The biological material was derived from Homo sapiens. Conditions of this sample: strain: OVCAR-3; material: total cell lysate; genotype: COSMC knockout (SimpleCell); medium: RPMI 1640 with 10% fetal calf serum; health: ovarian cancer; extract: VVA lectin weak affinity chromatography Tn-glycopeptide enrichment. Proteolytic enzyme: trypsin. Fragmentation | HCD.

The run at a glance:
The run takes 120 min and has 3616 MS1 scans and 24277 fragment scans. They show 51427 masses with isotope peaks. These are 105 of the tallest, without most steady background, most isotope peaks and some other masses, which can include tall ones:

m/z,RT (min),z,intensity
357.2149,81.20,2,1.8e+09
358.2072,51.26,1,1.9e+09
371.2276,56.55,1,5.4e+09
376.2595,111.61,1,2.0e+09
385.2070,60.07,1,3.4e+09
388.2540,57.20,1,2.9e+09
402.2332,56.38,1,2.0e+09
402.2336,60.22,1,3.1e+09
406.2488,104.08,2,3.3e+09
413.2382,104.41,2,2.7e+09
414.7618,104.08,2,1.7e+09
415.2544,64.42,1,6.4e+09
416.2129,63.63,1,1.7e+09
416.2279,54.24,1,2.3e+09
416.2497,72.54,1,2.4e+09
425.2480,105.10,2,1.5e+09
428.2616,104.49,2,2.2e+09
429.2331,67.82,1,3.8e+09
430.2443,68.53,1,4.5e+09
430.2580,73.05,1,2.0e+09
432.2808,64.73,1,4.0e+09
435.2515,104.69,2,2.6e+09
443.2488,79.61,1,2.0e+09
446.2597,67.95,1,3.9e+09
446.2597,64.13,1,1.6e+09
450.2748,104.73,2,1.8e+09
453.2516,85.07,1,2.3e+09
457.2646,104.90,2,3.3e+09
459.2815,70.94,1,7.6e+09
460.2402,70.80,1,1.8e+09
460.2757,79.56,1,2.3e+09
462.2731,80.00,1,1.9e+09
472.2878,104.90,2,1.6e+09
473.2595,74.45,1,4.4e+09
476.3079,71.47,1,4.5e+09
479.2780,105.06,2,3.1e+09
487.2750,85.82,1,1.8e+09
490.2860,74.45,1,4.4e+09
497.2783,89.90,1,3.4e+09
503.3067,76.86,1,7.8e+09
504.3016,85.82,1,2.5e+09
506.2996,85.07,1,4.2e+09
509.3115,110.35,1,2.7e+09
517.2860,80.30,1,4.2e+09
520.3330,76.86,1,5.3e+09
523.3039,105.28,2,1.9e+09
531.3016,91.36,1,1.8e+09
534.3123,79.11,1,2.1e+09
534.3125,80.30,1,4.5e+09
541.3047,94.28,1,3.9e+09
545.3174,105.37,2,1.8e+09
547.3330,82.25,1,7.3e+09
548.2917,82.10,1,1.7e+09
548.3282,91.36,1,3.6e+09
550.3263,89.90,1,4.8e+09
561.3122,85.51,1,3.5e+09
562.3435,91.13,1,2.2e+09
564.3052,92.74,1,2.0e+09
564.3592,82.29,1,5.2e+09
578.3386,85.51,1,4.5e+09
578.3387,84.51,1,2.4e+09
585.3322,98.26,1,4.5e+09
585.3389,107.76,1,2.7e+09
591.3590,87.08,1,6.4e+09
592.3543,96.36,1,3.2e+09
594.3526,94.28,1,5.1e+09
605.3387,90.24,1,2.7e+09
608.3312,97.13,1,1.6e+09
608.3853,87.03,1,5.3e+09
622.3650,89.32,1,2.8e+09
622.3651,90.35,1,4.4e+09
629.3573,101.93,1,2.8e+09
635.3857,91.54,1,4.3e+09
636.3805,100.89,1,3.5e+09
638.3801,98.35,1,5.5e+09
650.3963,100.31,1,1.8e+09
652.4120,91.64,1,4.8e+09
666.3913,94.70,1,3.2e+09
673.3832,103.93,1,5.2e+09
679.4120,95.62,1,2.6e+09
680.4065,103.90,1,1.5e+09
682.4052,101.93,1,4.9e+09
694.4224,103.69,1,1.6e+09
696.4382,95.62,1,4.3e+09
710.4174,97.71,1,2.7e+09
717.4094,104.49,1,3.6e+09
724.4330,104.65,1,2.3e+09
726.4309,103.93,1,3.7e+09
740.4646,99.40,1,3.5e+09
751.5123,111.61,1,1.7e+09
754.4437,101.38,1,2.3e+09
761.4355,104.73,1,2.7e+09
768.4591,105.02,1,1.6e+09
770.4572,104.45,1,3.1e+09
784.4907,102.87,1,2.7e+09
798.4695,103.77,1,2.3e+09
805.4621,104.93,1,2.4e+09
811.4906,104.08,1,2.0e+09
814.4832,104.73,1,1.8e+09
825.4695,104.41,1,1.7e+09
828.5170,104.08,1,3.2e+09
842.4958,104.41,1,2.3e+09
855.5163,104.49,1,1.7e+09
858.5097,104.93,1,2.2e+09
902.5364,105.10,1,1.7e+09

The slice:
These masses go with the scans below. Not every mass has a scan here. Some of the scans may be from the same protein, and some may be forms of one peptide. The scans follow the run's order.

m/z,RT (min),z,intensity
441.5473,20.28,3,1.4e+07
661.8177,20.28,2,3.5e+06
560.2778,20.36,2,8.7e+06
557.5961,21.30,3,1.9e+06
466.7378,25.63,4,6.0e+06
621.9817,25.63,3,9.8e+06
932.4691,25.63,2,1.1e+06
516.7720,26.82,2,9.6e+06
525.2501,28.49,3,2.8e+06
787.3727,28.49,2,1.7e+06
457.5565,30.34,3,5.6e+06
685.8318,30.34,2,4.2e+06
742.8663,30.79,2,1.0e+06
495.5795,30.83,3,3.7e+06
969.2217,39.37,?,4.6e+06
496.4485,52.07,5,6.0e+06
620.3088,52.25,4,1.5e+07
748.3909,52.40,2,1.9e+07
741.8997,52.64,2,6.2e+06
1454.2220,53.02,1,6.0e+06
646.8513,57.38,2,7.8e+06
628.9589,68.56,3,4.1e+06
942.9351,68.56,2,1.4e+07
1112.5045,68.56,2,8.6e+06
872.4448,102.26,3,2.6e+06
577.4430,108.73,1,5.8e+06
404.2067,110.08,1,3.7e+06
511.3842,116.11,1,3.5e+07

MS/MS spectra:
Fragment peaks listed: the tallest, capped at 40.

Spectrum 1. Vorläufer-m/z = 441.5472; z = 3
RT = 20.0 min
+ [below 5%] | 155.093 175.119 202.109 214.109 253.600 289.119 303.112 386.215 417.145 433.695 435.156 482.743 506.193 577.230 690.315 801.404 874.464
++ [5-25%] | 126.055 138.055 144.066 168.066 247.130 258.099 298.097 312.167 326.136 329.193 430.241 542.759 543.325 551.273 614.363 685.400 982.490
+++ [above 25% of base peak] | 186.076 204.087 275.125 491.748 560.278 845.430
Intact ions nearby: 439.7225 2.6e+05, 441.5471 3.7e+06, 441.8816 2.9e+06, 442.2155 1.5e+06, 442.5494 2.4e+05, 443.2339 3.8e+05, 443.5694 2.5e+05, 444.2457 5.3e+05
Ion assignments:
y1 +R	175.119
y3 +PG	329.193
y4 +T	430.241
y5 +I	543.325
y6 +A	614.363
y7 +A	685.400
y8 +C[Carbamidomethyl]	845.430
y9 +H	982.490
y9 2+	491.748
b2 +HH	275.125
b3 +C[Carbamidomethyl]	435.156
b4 +A	506.193
b4 2+	253.600
b5 +A	577.230
b5 2+	289.119
b6 +I	690.315
y3-NH3	312.167
y9-H2O 2+	482.743
b3-H2O	417.145
a2	247.130
HexNAc fragment oxonium	138.055
HexNAc fragment oxonium	144.066
HexNAc-2H2O oxonium	168.066
HexNAc-H2O oxonium	186.076
HexNAc oxonium	204.087
Y0 2+	560.278
internal HC[Carbamidomethyl]	298.097
internal C[Carbamidomethyl]AA	303.112
Best hit: HHC[Carbamidomethyl]AAIT[Glycan:O-HexNAc1]PGR 0.90

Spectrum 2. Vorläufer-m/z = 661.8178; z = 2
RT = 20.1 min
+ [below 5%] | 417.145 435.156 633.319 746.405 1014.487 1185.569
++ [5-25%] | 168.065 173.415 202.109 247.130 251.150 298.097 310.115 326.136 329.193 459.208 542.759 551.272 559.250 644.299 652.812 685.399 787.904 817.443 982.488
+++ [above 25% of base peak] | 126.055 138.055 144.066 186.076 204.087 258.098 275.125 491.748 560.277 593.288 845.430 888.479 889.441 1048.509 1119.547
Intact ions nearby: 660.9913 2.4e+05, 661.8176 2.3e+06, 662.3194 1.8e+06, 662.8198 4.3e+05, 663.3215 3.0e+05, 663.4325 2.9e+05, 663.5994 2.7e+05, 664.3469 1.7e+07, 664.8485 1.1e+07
Ion assignments:
y3 +PGR	329.193
y7	685.399
y8 +C[Carbamidomethyl]	845.430
y9 +H	982.488
y9 2+	491.748
b2 +HH	275.125
b3 +C[Carbamidomethyl]	435.156
b3-H2O	417.145
a2	247.130
HexNAc fragment oxonium	138.055
HexNAc fragment oxonium	144.066
HexNAc-2H2O oxonium	168.065
HexNAc-H2O oxonium	186.076
HexNAc oxonium	204.087
Y0 2+	560.277
Y0	1119.547
internal HC[Carbamidomethyl]	298.097
Best hit: HHC[Carbamidomethyl]AAIT[Glycan:O-HexNAc1]PGR 0.90

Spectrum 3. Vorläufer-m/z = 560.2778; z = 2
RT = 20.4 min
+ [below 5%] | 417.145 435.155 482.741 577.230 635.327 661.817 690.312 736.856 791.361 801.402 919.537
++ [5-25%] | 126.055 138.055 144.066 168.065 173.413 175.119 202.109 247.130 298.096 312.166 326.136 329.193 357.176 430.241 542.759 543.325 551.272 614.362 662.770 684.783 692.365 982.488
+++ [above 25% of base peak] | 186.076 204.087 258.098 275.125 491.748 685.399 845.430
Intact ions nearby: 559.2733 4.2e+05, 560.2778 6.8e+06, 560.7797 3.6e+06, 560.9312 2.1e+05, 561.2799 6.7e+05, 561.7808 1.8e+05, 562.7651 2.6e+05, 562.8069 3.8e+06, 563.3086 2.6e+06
Ion assignments:
y1 +R	175.119
y3 +PG	329.193
y4 +T	430.241
y5 +I	543.325
y6 +A	614.362
y7 +A	685.399
y8 +C[Carbamidomethyl]	845.430
y9 +H	982.488
y9 2+	491.748
b2 +HH	275.125
b3 +C[Carbamidomethyl]	435.155
b5 +AA	577.230
b6 +I	690.312
b7 +T	791.361
y3-NH3	312.166
y9-H2O 2+	482.741
b3-H2O	417.145
a2	247.130
precursor-H2O 2+	551.272
internal HC[Carbamidomethyl]	298.096
Best hit: HHC[Carbamidomethyl]AAITPGR 0.99

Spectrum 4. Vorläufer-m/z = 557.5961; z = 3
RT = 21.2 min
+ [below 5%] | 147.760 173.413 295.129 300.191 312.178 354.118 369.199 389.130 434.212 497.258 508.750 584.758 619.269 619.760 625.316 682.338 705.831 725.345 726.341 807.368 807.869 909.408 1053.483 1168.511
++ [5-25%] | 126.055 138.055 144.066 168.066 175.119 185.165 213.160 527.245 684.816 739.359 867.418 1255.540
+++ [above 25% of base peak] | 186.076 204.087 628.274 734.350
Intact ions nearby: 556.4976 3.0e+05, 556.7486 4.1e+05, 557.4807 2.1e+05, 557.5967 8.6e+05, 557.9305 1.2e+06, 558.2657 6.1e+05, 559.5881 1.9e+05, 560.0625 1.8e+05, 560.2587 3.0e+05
Ion assignments:
y1 +R	175.119
y2 +H	312.178
y3 +G	369.199
y4 +Q	497.258
y5 +Q	625.316
y6 +G	682.338
y7 +G	739.359
y8 +Q	867.418
y8 2+	434.212
y10 +GE	1053.483
y10 2+	527.245
y11 +D	1168.511
y11 2+	584.758
y12 +S	1255.540
y12 2+	628.274
y13 2+ +I	684.816
b2 +VI	213.160
b3 +S	300.191
y12-H2O 2+	619.269
y12-NH3 2+	619.760
a2	185.165
HexNAc fragment oxonium	138.055
HexNAc fragment oxonium	144.066
HexNAc-2H2O oxonium	168.066
HexNAc-H2O oxonium	186.076
HexNAc oxonium	204.087
Y0 2+	734.350
internal SDGE	389.130
Best hit: VIS[Glycan:O-HexNAc1]DGEQGGQQGHR 0.90

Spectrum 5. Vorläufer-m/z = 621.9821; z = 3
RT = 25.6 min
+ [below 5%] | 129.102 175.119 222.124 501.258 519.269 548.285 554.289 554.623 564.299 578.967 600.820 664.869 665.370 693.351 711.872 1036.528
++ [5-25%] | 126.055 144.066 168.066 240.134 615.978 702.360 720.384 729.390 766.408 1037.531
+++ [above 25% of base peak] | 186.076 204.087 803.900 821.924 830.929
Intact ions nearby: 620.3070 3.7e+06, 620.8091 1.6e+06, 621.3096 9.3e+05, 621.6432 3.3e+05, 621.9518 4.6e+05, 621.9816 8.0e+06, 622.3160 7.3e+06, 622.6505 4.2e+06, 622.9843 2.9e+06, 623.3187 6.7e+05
Ion assignments:
y1 +R	175.119
y3 +VS[HexNAc]	564.299
y4 +E	693.351
y10 2+	803.900
y11 3+ +K	578.967
b2-H2O	240.134
precursor-H2O 3+	615.978
Best hit: EKPT[HexNAc]REVQEVS[HexNAc]R 0.35; something else 0.65

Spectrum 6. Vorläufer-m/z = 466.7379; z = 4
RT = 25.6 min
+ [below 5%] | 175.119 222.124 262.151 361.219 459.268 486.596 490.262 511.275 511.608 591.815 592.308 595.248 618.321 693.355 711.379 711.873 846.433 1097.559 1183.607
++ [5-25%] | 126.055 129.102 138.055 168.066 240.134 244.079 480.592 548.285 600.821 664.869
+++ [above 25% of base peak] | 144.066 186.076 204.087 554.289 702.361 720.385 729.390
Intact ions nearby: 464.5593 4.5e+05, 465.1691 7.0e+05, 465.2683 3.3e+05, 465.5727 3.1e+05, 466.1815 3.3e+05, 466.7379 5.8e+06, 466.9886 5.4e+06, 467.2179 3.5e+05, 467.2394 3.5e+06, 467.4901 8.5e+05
Ion assignments:
y1 +R	175.119
y2 +S	262.151
y3 +V	361.219
y4 +E	490.262
y5 +Q	618.321
y7 +EV	846.433
y10 2+ +PTR	600.821
y11 2+ +K	664.869
b9	1097.559
y10-NH3	1183.607
y10-H2O 2+	591.815
y10-NH3 2+	592.308
b2-H2O	240.134
HexNAc fragment oxonium	138.055
HexNAc fragment oxonium	144.066
HexNAc-2H2O oxonium	168.066
HexNAc-H2O oxonium	186.076
HexNAc oxonium	204.087
Y0 3+	486.596
Y1 3+	554.289
Y0 2+	729.390
internal PTREVQ	711.379
Best hit: EKPTREVQEVSR, carrying O-linked sugar of composition HexNAc2 (+406.159 Da) at an undetermined site 0.90

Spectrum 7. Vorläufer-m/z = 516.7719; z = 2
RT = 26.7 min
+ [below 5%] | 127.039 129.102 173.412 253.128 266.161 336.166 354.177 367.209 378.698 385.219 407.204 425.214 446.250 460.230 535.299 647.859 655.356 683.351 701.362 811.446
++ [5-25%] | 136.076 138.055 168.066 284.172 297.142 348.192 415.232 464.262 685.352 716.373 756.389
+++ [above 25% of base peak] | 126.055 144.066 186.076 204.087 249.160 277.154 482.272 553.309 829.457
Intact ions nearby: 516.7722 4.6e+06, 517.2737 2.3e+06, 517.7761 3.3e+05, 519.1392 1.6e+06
Ion assignments:
y2 +HK	284.172
y3 +T	385.219
y4 +P	482.272
y5 +A	553.309
y6 +Y	716.373
b2 +LY	277.154
b3 +A	348.192
b6 +PTH	683.351
y1-H2O	129.102
y2-H2O	266.161
y3-H2O	367.209
y4-H2O	464.262
y5-H2O	535.299
a2	249.160
a6	655.356
HexNAc fragment oxonium	138.055
HexNAc fragment oxonium	144.066
HexNAc-2H2O oxonium	168.066
HexNAc-H2O oxonium	186.076
HexNAc oxonium	204.087
Y0 2+	415.232
Y0	829.457
internal PTH	336.166
internal APTH	407.204
immonium Y	136.076
Best hit: LYAPT[Glycan:O-HexNAc1]HK 0.90

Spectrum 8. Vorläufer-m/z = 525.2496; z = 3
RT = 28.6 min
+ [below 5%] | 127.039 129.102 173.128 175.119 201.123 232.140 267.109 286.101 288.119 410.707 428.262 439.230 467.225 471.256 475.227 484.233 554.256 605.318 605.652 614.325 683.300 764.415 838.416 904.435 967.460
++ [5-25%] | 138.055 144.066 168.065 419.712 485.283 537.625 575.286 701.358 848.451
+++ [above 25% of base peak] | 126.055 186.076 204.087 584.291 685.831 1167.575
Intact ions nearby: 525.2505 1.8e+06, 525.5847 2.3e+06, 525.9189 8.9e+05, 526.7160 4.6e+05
Ion assignments:
y1 +R	175.119
y2 +G	232.140
y4 +PV	428.262
y5 +G	485.283
y6 +E	614.325
y7 +S	701.358
y8 +H	838.416
y8 2+	419.712
y9 +E	967.460
y9 2+	484.233
b2 +SL	201.123
b4 +EH	467.225
b5 +S	554.256
b6 +E	683.300
y8-H2O 2+	410.707
y9-H2O 2+	475.227
a2	173.128
a4	439.230
HexNAc fragment oxonium	138.055
HexNAc fragment oxonium	144.066
HexNAc-2H2O oxonium	168.065
HexNAc-H2O oxonium	186.076
HexNAc oxonium	204.087
Y0 2+	584.291
Y1 2+	685.831
Y0	1167.575
internal EH	267.109
Best hit: SLEHSEGPVGR, carrying O-linked sugar of composition HexNAc2 (+406.159 Da) at an undetermined site 0.90

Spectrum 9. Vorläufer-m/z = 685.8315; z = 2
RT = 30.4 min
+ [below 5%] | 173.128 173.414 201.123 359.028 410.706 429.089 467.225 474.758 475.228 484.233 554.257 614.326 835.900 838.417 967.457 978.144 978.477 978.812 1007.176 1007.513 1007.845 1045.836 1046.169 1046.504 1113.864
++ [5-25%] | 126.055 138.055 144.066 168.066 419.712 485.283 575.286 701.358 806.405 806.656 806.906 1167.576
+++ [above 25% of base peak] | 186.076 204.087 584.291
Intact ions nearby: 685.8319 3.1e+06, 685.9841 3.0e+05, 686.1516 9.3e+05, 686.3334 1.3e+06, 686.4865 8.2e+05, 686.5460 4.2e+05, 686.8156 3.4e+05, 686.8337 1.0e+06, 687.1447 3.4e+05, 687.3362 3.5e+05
Ion assignments:
y5	485.283
y6 +E	614.326
y7 +S	701.358
y8 +H	838.417
y8 2+	419.712
y9 +E	967.457
y9 2+	484.233
b2 +SL	201.123
b4 +EH	467.225
b5 +S	554.257
y8-H2O 2+	410.706
y9-H2O 2+	475.228
a2	173.128
HexNAc fragment oxonium	138.055
HexNAc fragment oxonium	144.066
HexNAc-2H2O oxonium	168.066
HexNAc-H2O oxonium	186.076
HexNAc oxonium	204.087
Y0 2+	584.291
Y0	1167.576
Best hit: SLEHSEGPVGR with O-linked sugar of composition HexNAc1 (+203.079 Da); the site is not settled 0.90

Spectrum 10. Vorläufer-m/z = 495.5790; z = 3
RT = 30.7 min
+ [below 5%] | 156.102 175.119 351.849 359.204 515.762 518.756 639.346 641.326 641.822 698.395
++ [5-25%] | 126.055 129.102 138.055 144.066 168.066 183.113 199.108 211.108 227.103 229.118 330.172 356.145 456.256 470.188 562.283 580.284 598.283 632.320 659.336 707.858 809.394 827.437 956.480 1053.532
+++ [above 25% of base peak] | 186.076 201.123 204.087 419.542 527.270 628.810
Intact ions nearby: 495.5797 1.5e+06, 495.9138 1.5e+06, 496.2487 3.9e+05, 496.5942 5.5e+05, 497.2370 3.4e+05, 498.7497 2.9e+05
Ion assignments:
y1 +R	175.119
y3 +PS	359.204
y4 +P	456.256
y6 +NK	698.395
y7 +E	827.437
y8 +E	956.480
y9 +P	1053.532
y9 2+	527.270
y9 3+	351.849
b2 +EV	229.118
y9-NH3 2+	518.756
b2-H2O	211.108
a2	201.123
HexNAc fragment oxonium	138.055
HexNAc fragment oxonium	144.066
HexNAc-2H2O oxonium	168.066
HexNAc-H2O oxonium	186.076
HexNAc oxonium	204.087
Y0 2+	641.326
internal PE-CO	199.108
internal PE	227.103
internal PEE	356.145
internal PEEN	470.188
internal PEENK	598.283
Y0 2+ 13C	641.822
Best hit: EVPEENKPPS[Glycan:O-HexNAc1]R 0.90

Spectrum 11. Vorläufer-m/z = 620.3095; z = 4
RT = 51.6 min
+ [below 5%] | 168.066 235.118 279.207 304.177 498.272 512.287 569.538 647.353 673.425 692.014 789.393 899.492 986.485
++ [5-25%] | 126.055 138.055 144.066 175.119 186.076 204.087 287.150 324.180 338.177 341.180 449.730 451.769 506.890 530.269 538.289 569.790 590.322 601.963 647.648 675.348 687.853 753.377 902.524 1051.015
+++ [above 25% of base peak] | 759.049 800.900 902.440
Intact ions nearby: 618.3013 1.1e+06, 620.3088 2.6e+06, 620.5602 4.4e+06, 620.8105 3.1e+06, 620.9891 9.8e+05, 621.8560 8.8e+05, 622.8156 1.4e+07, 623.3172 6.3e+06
Ion assignments:
y1 +R	175.119
y13 2+	789.393
y15 2+ +PE	902.440
y15 3+	601.963
y16 3+ +H	647.648
b2 +FR	304.177
b4 +PH	538.289
b5 +H	675.348
b5 2+	338.177
b2-NH3	287.150
a5	647.353
Best hit: FRPHHPEERPTTAAGT[HexNAc]SLDR 0.15; FRPHHPEERPTTAAGTS[HexNAc]LDR 0.10; FRPHHPEERPTT[HexNAc]AAGTSLDR 0.05; FRPHHPEERPT[HexNAc]TAAGTSLDR 0.05; something else 0.65
Localization is not certain.

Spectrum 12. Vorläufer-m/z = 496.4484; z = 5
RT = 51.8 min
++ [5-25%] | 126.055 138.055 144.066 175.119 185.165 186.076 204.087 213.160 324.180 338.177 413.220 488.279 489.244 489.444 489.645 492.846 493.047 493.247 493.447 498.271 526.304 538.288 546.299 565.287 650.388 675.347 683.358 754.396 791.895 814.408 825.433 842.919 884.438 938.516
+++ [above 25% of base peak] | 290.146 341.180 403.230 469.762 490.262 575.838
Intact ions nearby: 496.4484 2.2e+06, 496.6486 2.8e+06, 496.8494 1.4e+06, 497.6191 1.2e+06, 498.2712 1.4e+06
Ion assignments: -
Best hit: no confident match

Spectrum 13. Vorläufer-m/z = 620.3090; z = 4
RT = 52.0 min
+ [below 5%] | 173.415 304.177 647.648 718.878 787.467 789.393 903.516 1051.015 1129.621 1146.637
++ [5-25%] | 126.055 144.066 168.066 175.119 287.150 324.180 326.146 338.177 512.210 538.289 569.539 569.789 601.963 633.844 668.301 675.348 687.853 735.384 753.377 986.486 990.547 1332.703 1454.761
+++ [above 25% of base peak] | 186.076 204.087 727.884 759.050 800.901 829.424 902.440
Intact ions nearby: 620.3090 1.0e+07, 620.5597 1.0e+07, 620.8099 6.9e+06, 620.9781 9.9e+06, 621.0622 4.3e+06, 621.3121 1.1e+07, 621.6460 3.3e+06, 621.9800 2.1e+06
Ion assignments:
y1 +R	175.119
y13 2+	789.393
y15 2+ +PE	902.440
y15 3+	601.963
y16 3+ +H	647.648
b2 +FR	304.177
b4 +PH	538.289
b5 +H	675.348
b5 2+	338.177
b2-NH3	287.150
Best hit: FRPHHPEERPTTAAGT[HexNAc]SLDR 0.15; FRPHHPEERPTTAAGTS[HexNAc]LDR 0.10; FRPHHPEERPTT[HexNAc]AAGTSLDR 0.05; something else 0.70
Localization is not certain.

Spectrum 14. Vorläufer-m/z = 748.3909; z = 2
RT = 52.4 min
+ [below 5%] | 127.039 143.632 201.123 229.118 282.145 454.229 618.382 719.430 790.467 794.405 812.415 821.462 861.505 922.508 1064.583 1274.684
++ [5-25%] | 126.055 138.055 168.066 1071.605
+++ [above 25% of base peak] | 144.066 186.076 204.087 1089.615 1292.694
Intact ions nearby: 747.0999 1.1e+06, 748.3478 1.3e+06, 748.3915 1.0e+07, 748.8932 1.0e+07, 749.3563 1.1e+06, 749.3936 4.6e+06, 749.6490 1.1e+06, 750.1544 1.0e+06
Ion assignments:
y6	618.382
y7 +T	719.430
y8 +A	790.467
y9 +A	861.505
b2 +EV	229.118
b3-H2O	282.145
b5-H2O	454.229
b9-H2O	812.415
a2	201.123
HexNAc fragment oxonium	138.055
HexNAc fragment oxonium	144.066
HexNAc-2H2O oxonium	168.066
HexNAc-H2O oxonium	186.076
HexNAc oxonium	204.087
Y0	1089.615
Y1	1292.694
Best hit: EVAATGTSILK with O-linked sugar of composition HexNAc2 (+406.159 Da) (unlocalised) 0.90

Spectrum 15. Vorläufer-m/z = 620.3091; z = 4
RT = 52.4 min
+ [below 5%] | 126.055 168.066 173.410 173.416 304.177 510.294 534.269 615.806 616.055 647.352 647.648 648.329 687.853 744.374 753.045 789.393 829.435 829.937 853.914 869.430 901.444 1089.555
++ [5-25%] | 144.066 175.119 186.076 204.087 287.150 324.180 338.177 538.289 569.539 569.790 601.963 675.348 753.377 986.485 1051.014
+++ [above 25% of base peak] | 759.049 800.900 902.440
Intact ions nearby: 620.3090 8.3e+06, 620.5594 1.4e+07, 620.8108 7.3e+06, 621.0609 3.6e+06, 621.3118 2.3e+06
Ion assignments:
y1 +R	175.119
y6	648.329
y13 2+	789.393
y14 2+ +E	853.914
y15 2+ +P	902.440
y15 3+	601.963
y16 3+ +H	647.648
b2 +FR	304.177
b4 +PH	538.289
b5 +H	675.348
b5 2+	338.177
b7 +PE	901.444
b2-NH3	287.150
a4	510.294
a5	647.352
precursor-H2O 4+	615.806
precursor-NH3 4+	616.055
Best hit: FRPHHPEERPTT[HexNAc]AAGTSLDR 0.15; FRPHHPEERPT[HexNAc]TAAGTSLDR 0.15; something else 0.70
Localization is not certain.

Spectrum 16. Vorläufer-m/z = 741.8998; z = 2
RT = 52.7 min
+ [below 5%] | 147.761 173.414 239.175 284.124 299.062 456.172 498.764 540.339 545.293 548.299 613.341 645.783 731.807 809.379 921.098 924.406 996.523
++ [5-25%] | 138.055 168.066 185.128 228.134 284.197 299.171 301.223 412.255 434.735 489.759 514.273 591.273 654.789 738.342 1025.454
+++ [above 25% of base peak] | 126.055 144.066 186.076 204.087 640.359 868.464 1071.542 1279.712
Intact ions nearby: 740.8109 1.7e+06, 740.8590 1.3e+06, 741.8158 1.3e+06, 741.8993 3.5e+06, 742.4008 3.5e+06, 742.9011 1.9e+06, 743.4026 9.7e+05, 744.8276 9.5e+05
Ion assignments:
y5	514.273
y6 +V	613.341
y9 +PGT	868.464
y9 2+	434.735
y10 +Q	996.523
y10 2+	498.764
y11 2+ +V	548.299
b2 +IA	185.128
b3 +V	284.197
b4 +Q	412.255
y10-H2O 2+	489.759
HexNAc fragment oxonium	138.055
HexNAc fragment oxonium	144.066
HexNAc-2H2O oxonium	168.066
HexNAc-H2O oxonium	186.076
HexNAc oxonium	204.087
Y0 2+	640.359
Y0	1279.712
internal VQ	228.134
internal AVQ	299.171
Best hit: IAVQPGT[Glycan:O-HexNAc1]VGPQGR 0.90

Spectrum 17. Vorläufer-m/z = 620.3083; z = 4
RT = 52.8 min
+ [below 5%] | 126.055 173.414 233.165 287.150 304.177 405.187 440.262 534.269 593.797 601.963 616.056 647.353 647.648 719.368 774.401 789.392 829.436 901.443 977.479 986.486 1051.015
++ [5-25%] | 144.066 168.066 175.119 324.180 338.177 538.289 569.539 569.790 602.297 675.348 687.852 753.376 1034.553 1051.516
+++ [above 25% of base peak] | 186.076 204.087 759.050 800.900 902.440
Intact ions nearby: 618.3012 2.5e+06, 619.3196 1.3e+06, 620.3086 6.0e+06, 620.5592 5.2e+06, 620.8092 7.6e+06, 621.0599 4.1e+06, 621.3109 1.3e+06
Ion assignments:
y1 +R	175.119
y7	719.368
y13 2+	789.392
y15 2+ +PE	902.440
y15 3+	601.963
y16 3+ +H	647.648
b2 +FR	304.177
b4 +PH	538.289
b5 +H	675.348
b5 2+	338.177
b7 +PE	901.443
b9 2+ +ER	593.797
b2-NH3	287.150
a5	647.353
precursor-NH3 4+	616.056
y15 3+ 13C	602.297
Best hit: FRPHHPEERPTT[HexNAc]AAGTSLDR 0.20; FRPHHPEERPT[HexNAc]TAAGTSLDR 0.15; something else 0.65
Localization is not certain.

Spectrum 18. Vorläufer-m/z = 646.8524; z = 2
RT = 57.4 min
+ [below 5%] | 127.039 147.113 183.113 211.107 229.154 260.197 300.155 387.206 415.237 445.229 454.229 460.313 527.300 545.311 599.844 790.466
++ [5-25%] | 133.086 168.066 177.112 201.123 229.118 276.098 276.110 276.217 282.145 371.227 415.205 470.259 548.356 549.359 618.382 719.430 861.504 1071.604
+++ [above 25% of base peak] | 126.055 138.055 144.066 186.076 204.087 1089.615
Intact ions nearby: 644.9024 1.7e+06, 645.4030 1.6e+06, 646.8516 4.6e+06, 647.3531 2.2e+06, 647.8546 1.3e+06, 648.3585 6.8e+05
Ion assignments:
y1 +K	147.113
y2 +L	260.197
y4 +SI	460.313
y6 +GT	618.382
y7 +T	719.430
y8 +A	790.466
y9 +A	861.504
b2 +EV	229.118
b3 +A	300.155
b2-H2O	211.107
b3-H2O	282.145
b5-H2O	454.229
a2	201.123
HexNAc fragment oxonium	138.055
HexNAc fragment oxonium	144.066
HexNAc-2H2O oxonium	168.066
HexNAc-H2O oxonium	186.076
HexNAc oxonium	204.087
Y0 2+	545.311
Y0	1089.615
Best hit: EVAATGTSILK and O-linked sugar of composition HexNAc1 (+203.079 Da), position not fixed by the fragments 0.90

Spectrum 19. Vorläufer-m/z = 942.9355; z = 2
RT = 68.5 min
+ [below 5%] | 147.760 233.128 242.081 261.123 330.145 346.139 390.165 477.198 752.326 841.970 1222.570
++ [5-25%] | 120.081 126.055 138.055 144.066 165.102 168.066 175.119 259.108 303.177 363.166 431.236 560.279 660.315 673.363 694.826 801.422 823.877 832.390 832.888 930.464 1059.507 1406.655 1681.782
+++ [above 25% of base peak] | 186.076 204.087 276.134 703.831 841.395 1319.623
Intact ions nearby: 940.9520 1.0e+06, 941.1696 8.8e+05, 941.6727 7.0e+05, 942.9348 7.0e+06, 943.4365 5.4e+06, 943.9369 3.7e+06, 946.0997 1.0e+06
Ion assignments:
y1 +R	175.119
y2 +Q	303.177
y3 +Q	431.236
y4 +E	560.279
y5 +L	673.363
y6 +Q	801.422
y7 +E	930.464
y8 +E	1059.507
y9 +Y	1222.570
y10 +P	1319.623
y10 2+	660.315
y11 +S	1406.655
y11 2+	703.831
b2 +FQ	276.134
b3 +S	363.166
b6 +PYE	752.326
y11-H2O 2+	694.826
b2-NH3	259.108
b3-NH3	346.139
HexNAc fragment oxonium	138.055
HexNAc fragment oxonium	144.066
HexNAc-2H2O oxonium	168.066
HexNAc-H2O oxonium	186.076
HexNAc oxonium	204.087
Y0 2+	841.395
Y0	1681.782
internal PY-CO	233.128
internal PY	261.123
internal PYE	390.165
internal SPYE	477.198
immonium F	120.081
Best hit: FQS[Glycan:O-HexNAc1]PYEEQLEQQR 0.90

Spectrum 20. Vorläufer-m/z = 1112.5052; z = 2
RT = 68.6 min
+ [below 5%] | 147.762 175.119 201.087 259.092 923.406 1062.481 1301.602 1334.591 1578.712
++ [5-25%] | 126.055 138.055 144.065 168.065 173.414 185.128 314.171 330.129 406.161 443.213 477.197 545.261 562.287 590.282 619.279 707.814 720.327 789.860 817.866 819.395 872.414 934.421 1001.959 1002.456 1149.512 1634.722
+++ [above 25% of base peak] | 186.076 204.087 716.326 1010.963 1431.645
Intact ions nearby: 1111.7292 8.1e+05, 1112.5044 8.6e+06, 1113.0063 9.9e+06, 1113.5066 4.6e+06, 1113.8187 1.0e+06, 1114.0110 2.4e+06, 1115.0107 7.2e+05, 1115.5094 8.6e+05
Ion assignments: -
Best hit: none found

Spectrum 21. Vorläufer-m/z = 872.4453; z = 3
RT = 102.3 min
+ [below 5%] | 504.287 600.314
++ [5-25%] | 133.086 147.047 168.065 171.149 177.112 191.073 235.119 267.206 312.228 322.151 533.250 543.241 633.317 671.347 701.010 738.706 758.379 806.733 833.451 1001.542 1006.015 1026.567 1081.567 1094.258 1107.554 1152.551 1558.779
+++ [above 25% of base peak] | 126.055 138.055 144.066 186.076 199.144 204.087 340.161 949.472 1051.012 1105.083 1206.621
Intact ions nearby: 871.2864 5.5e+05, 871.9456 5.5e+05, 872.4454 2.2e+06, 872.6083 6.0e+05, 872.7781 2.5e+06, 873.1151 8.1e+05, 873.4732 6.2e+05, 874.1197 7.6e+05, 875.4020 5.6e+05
Ion assignments: -
Best hit: no confident match

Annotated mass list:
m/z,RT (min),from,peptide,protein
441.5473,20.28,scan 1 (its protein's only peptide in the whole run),HHC[Carbamidomethyl]AAIT[Glycan:O-HexNAc1]PGR,GLG1 (rests on one peptide)
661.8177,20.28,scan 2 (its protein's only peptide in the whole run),HHC[Carbamidomethyl]AAIT[Glycan:O-HexNAc1]PGR,GLG1 (rests on one peptide)
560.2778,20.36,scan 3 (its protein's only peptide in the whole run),HHC[Carbamidomethyl]AAITPGR,GLG1 (rests on one peptide)
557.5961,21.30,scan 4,VIS[Glycan:O-HexNAc1]DGEQGGQQGHR,SLC38A10
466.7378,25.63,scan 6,"EKPTREVQEVSR, carrying O-linked sugar of composition HexNAc2 (+406.159 Da) at an undetermined site",GOLIM4
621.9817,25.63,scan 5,EKPT[HexNAc]REVQEVS[HexNAc]R (only a guess),"GOLIM4, if the peptide is right"
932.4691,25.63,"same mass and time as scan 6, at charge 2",EKPTREVQEVSR with O-linked sugar of composition HexNAc2 (+406.159 Da); the site is not settled,GOLIM4
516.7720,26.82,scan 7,LYAPT[Glycan:O-HexNAc1]HK,GOLIM4
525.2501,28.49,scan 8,"SLEHSEGPVGR plus O-linked sugar of composition HexNAc2 (+406.159 Da), site not determined",SLC38A10
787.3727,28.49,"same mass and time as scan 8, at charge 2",SLEHSEGPVGR with O-linked sugar of composition HexNAc2 (+406.159 Da); the site is not settled,SLC38A10
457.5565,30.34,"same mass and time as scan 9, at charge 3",SLEHSEGPVGR with O-linked sugar of composition HexNAc1 (+203.079 Da); the site is not settled,SLC38A10
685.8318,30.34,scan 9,SLEHSEGPVGR with O-linked sugar of composition HexNAc1 (+203.079 Da); the site is not settled,SLC38A10
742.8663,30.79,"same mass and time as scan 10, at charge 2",EVPEENKPPS[Glycan:O-HexNAc1]R,SLC38A10
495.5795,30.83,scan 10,EVPEENKPPS[Glycan:O-HexNAc1]R,SLC38A10
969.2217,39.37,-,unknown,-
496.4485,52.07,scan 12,unknown,-
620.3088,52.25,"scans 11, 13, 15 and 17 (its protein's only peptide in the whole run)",FRPHHPEERPTT[HexNAc]AAGTSLDR (only a guess),"GPC4, if the peptide is right (rests on one peptide)"
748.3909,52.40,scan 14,EVAATGTSILK with O-linked sugar of composition HexNAc2 (+406.159 Da) (unlocalised),SLC38A10
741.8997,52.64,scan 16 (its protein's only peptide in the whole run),IAVQPGT[Glycan:O-HexNAc1]VGPQGR,COL4A2 (rests on one peptide)
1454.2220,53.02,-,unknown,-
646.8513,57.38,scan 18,"EVAATGTSILK plus O-linked sugar of composition HexNAc1 (+203.079 Da), site not determined",SLC38A10
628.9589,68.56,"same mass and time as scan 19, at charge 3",FQS[Glycan:O-HexNAc1]PYEEQLEQQR,GOLIM4
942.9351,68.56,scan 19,FQS[Glycan:O-HexNAc1]PYEEQLEQQR,GOLIM4
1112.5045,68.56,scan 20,unknown,-
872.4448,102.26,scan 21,unknown,-
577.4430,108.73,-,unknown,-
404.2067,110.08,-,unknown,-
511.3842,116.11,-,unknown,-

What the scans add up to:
- Scans 4, 8, 9, 10, 14 and 18: 4 peptides of Solute carrier family 38 member 10 (SLC38A10, Q9HBR0). These scans cover residues 515-525, 802-812, 898-908 and 963-976 of its 1119 residues.
- Scans 6, 7 and 19: 3 peptides of Golgi integral membrane protein 4 (GOLIM4, O00461). These scans cover residues 273-284, 304-310 and 403-415 of its 696 residues. Scan 5 may belong here too.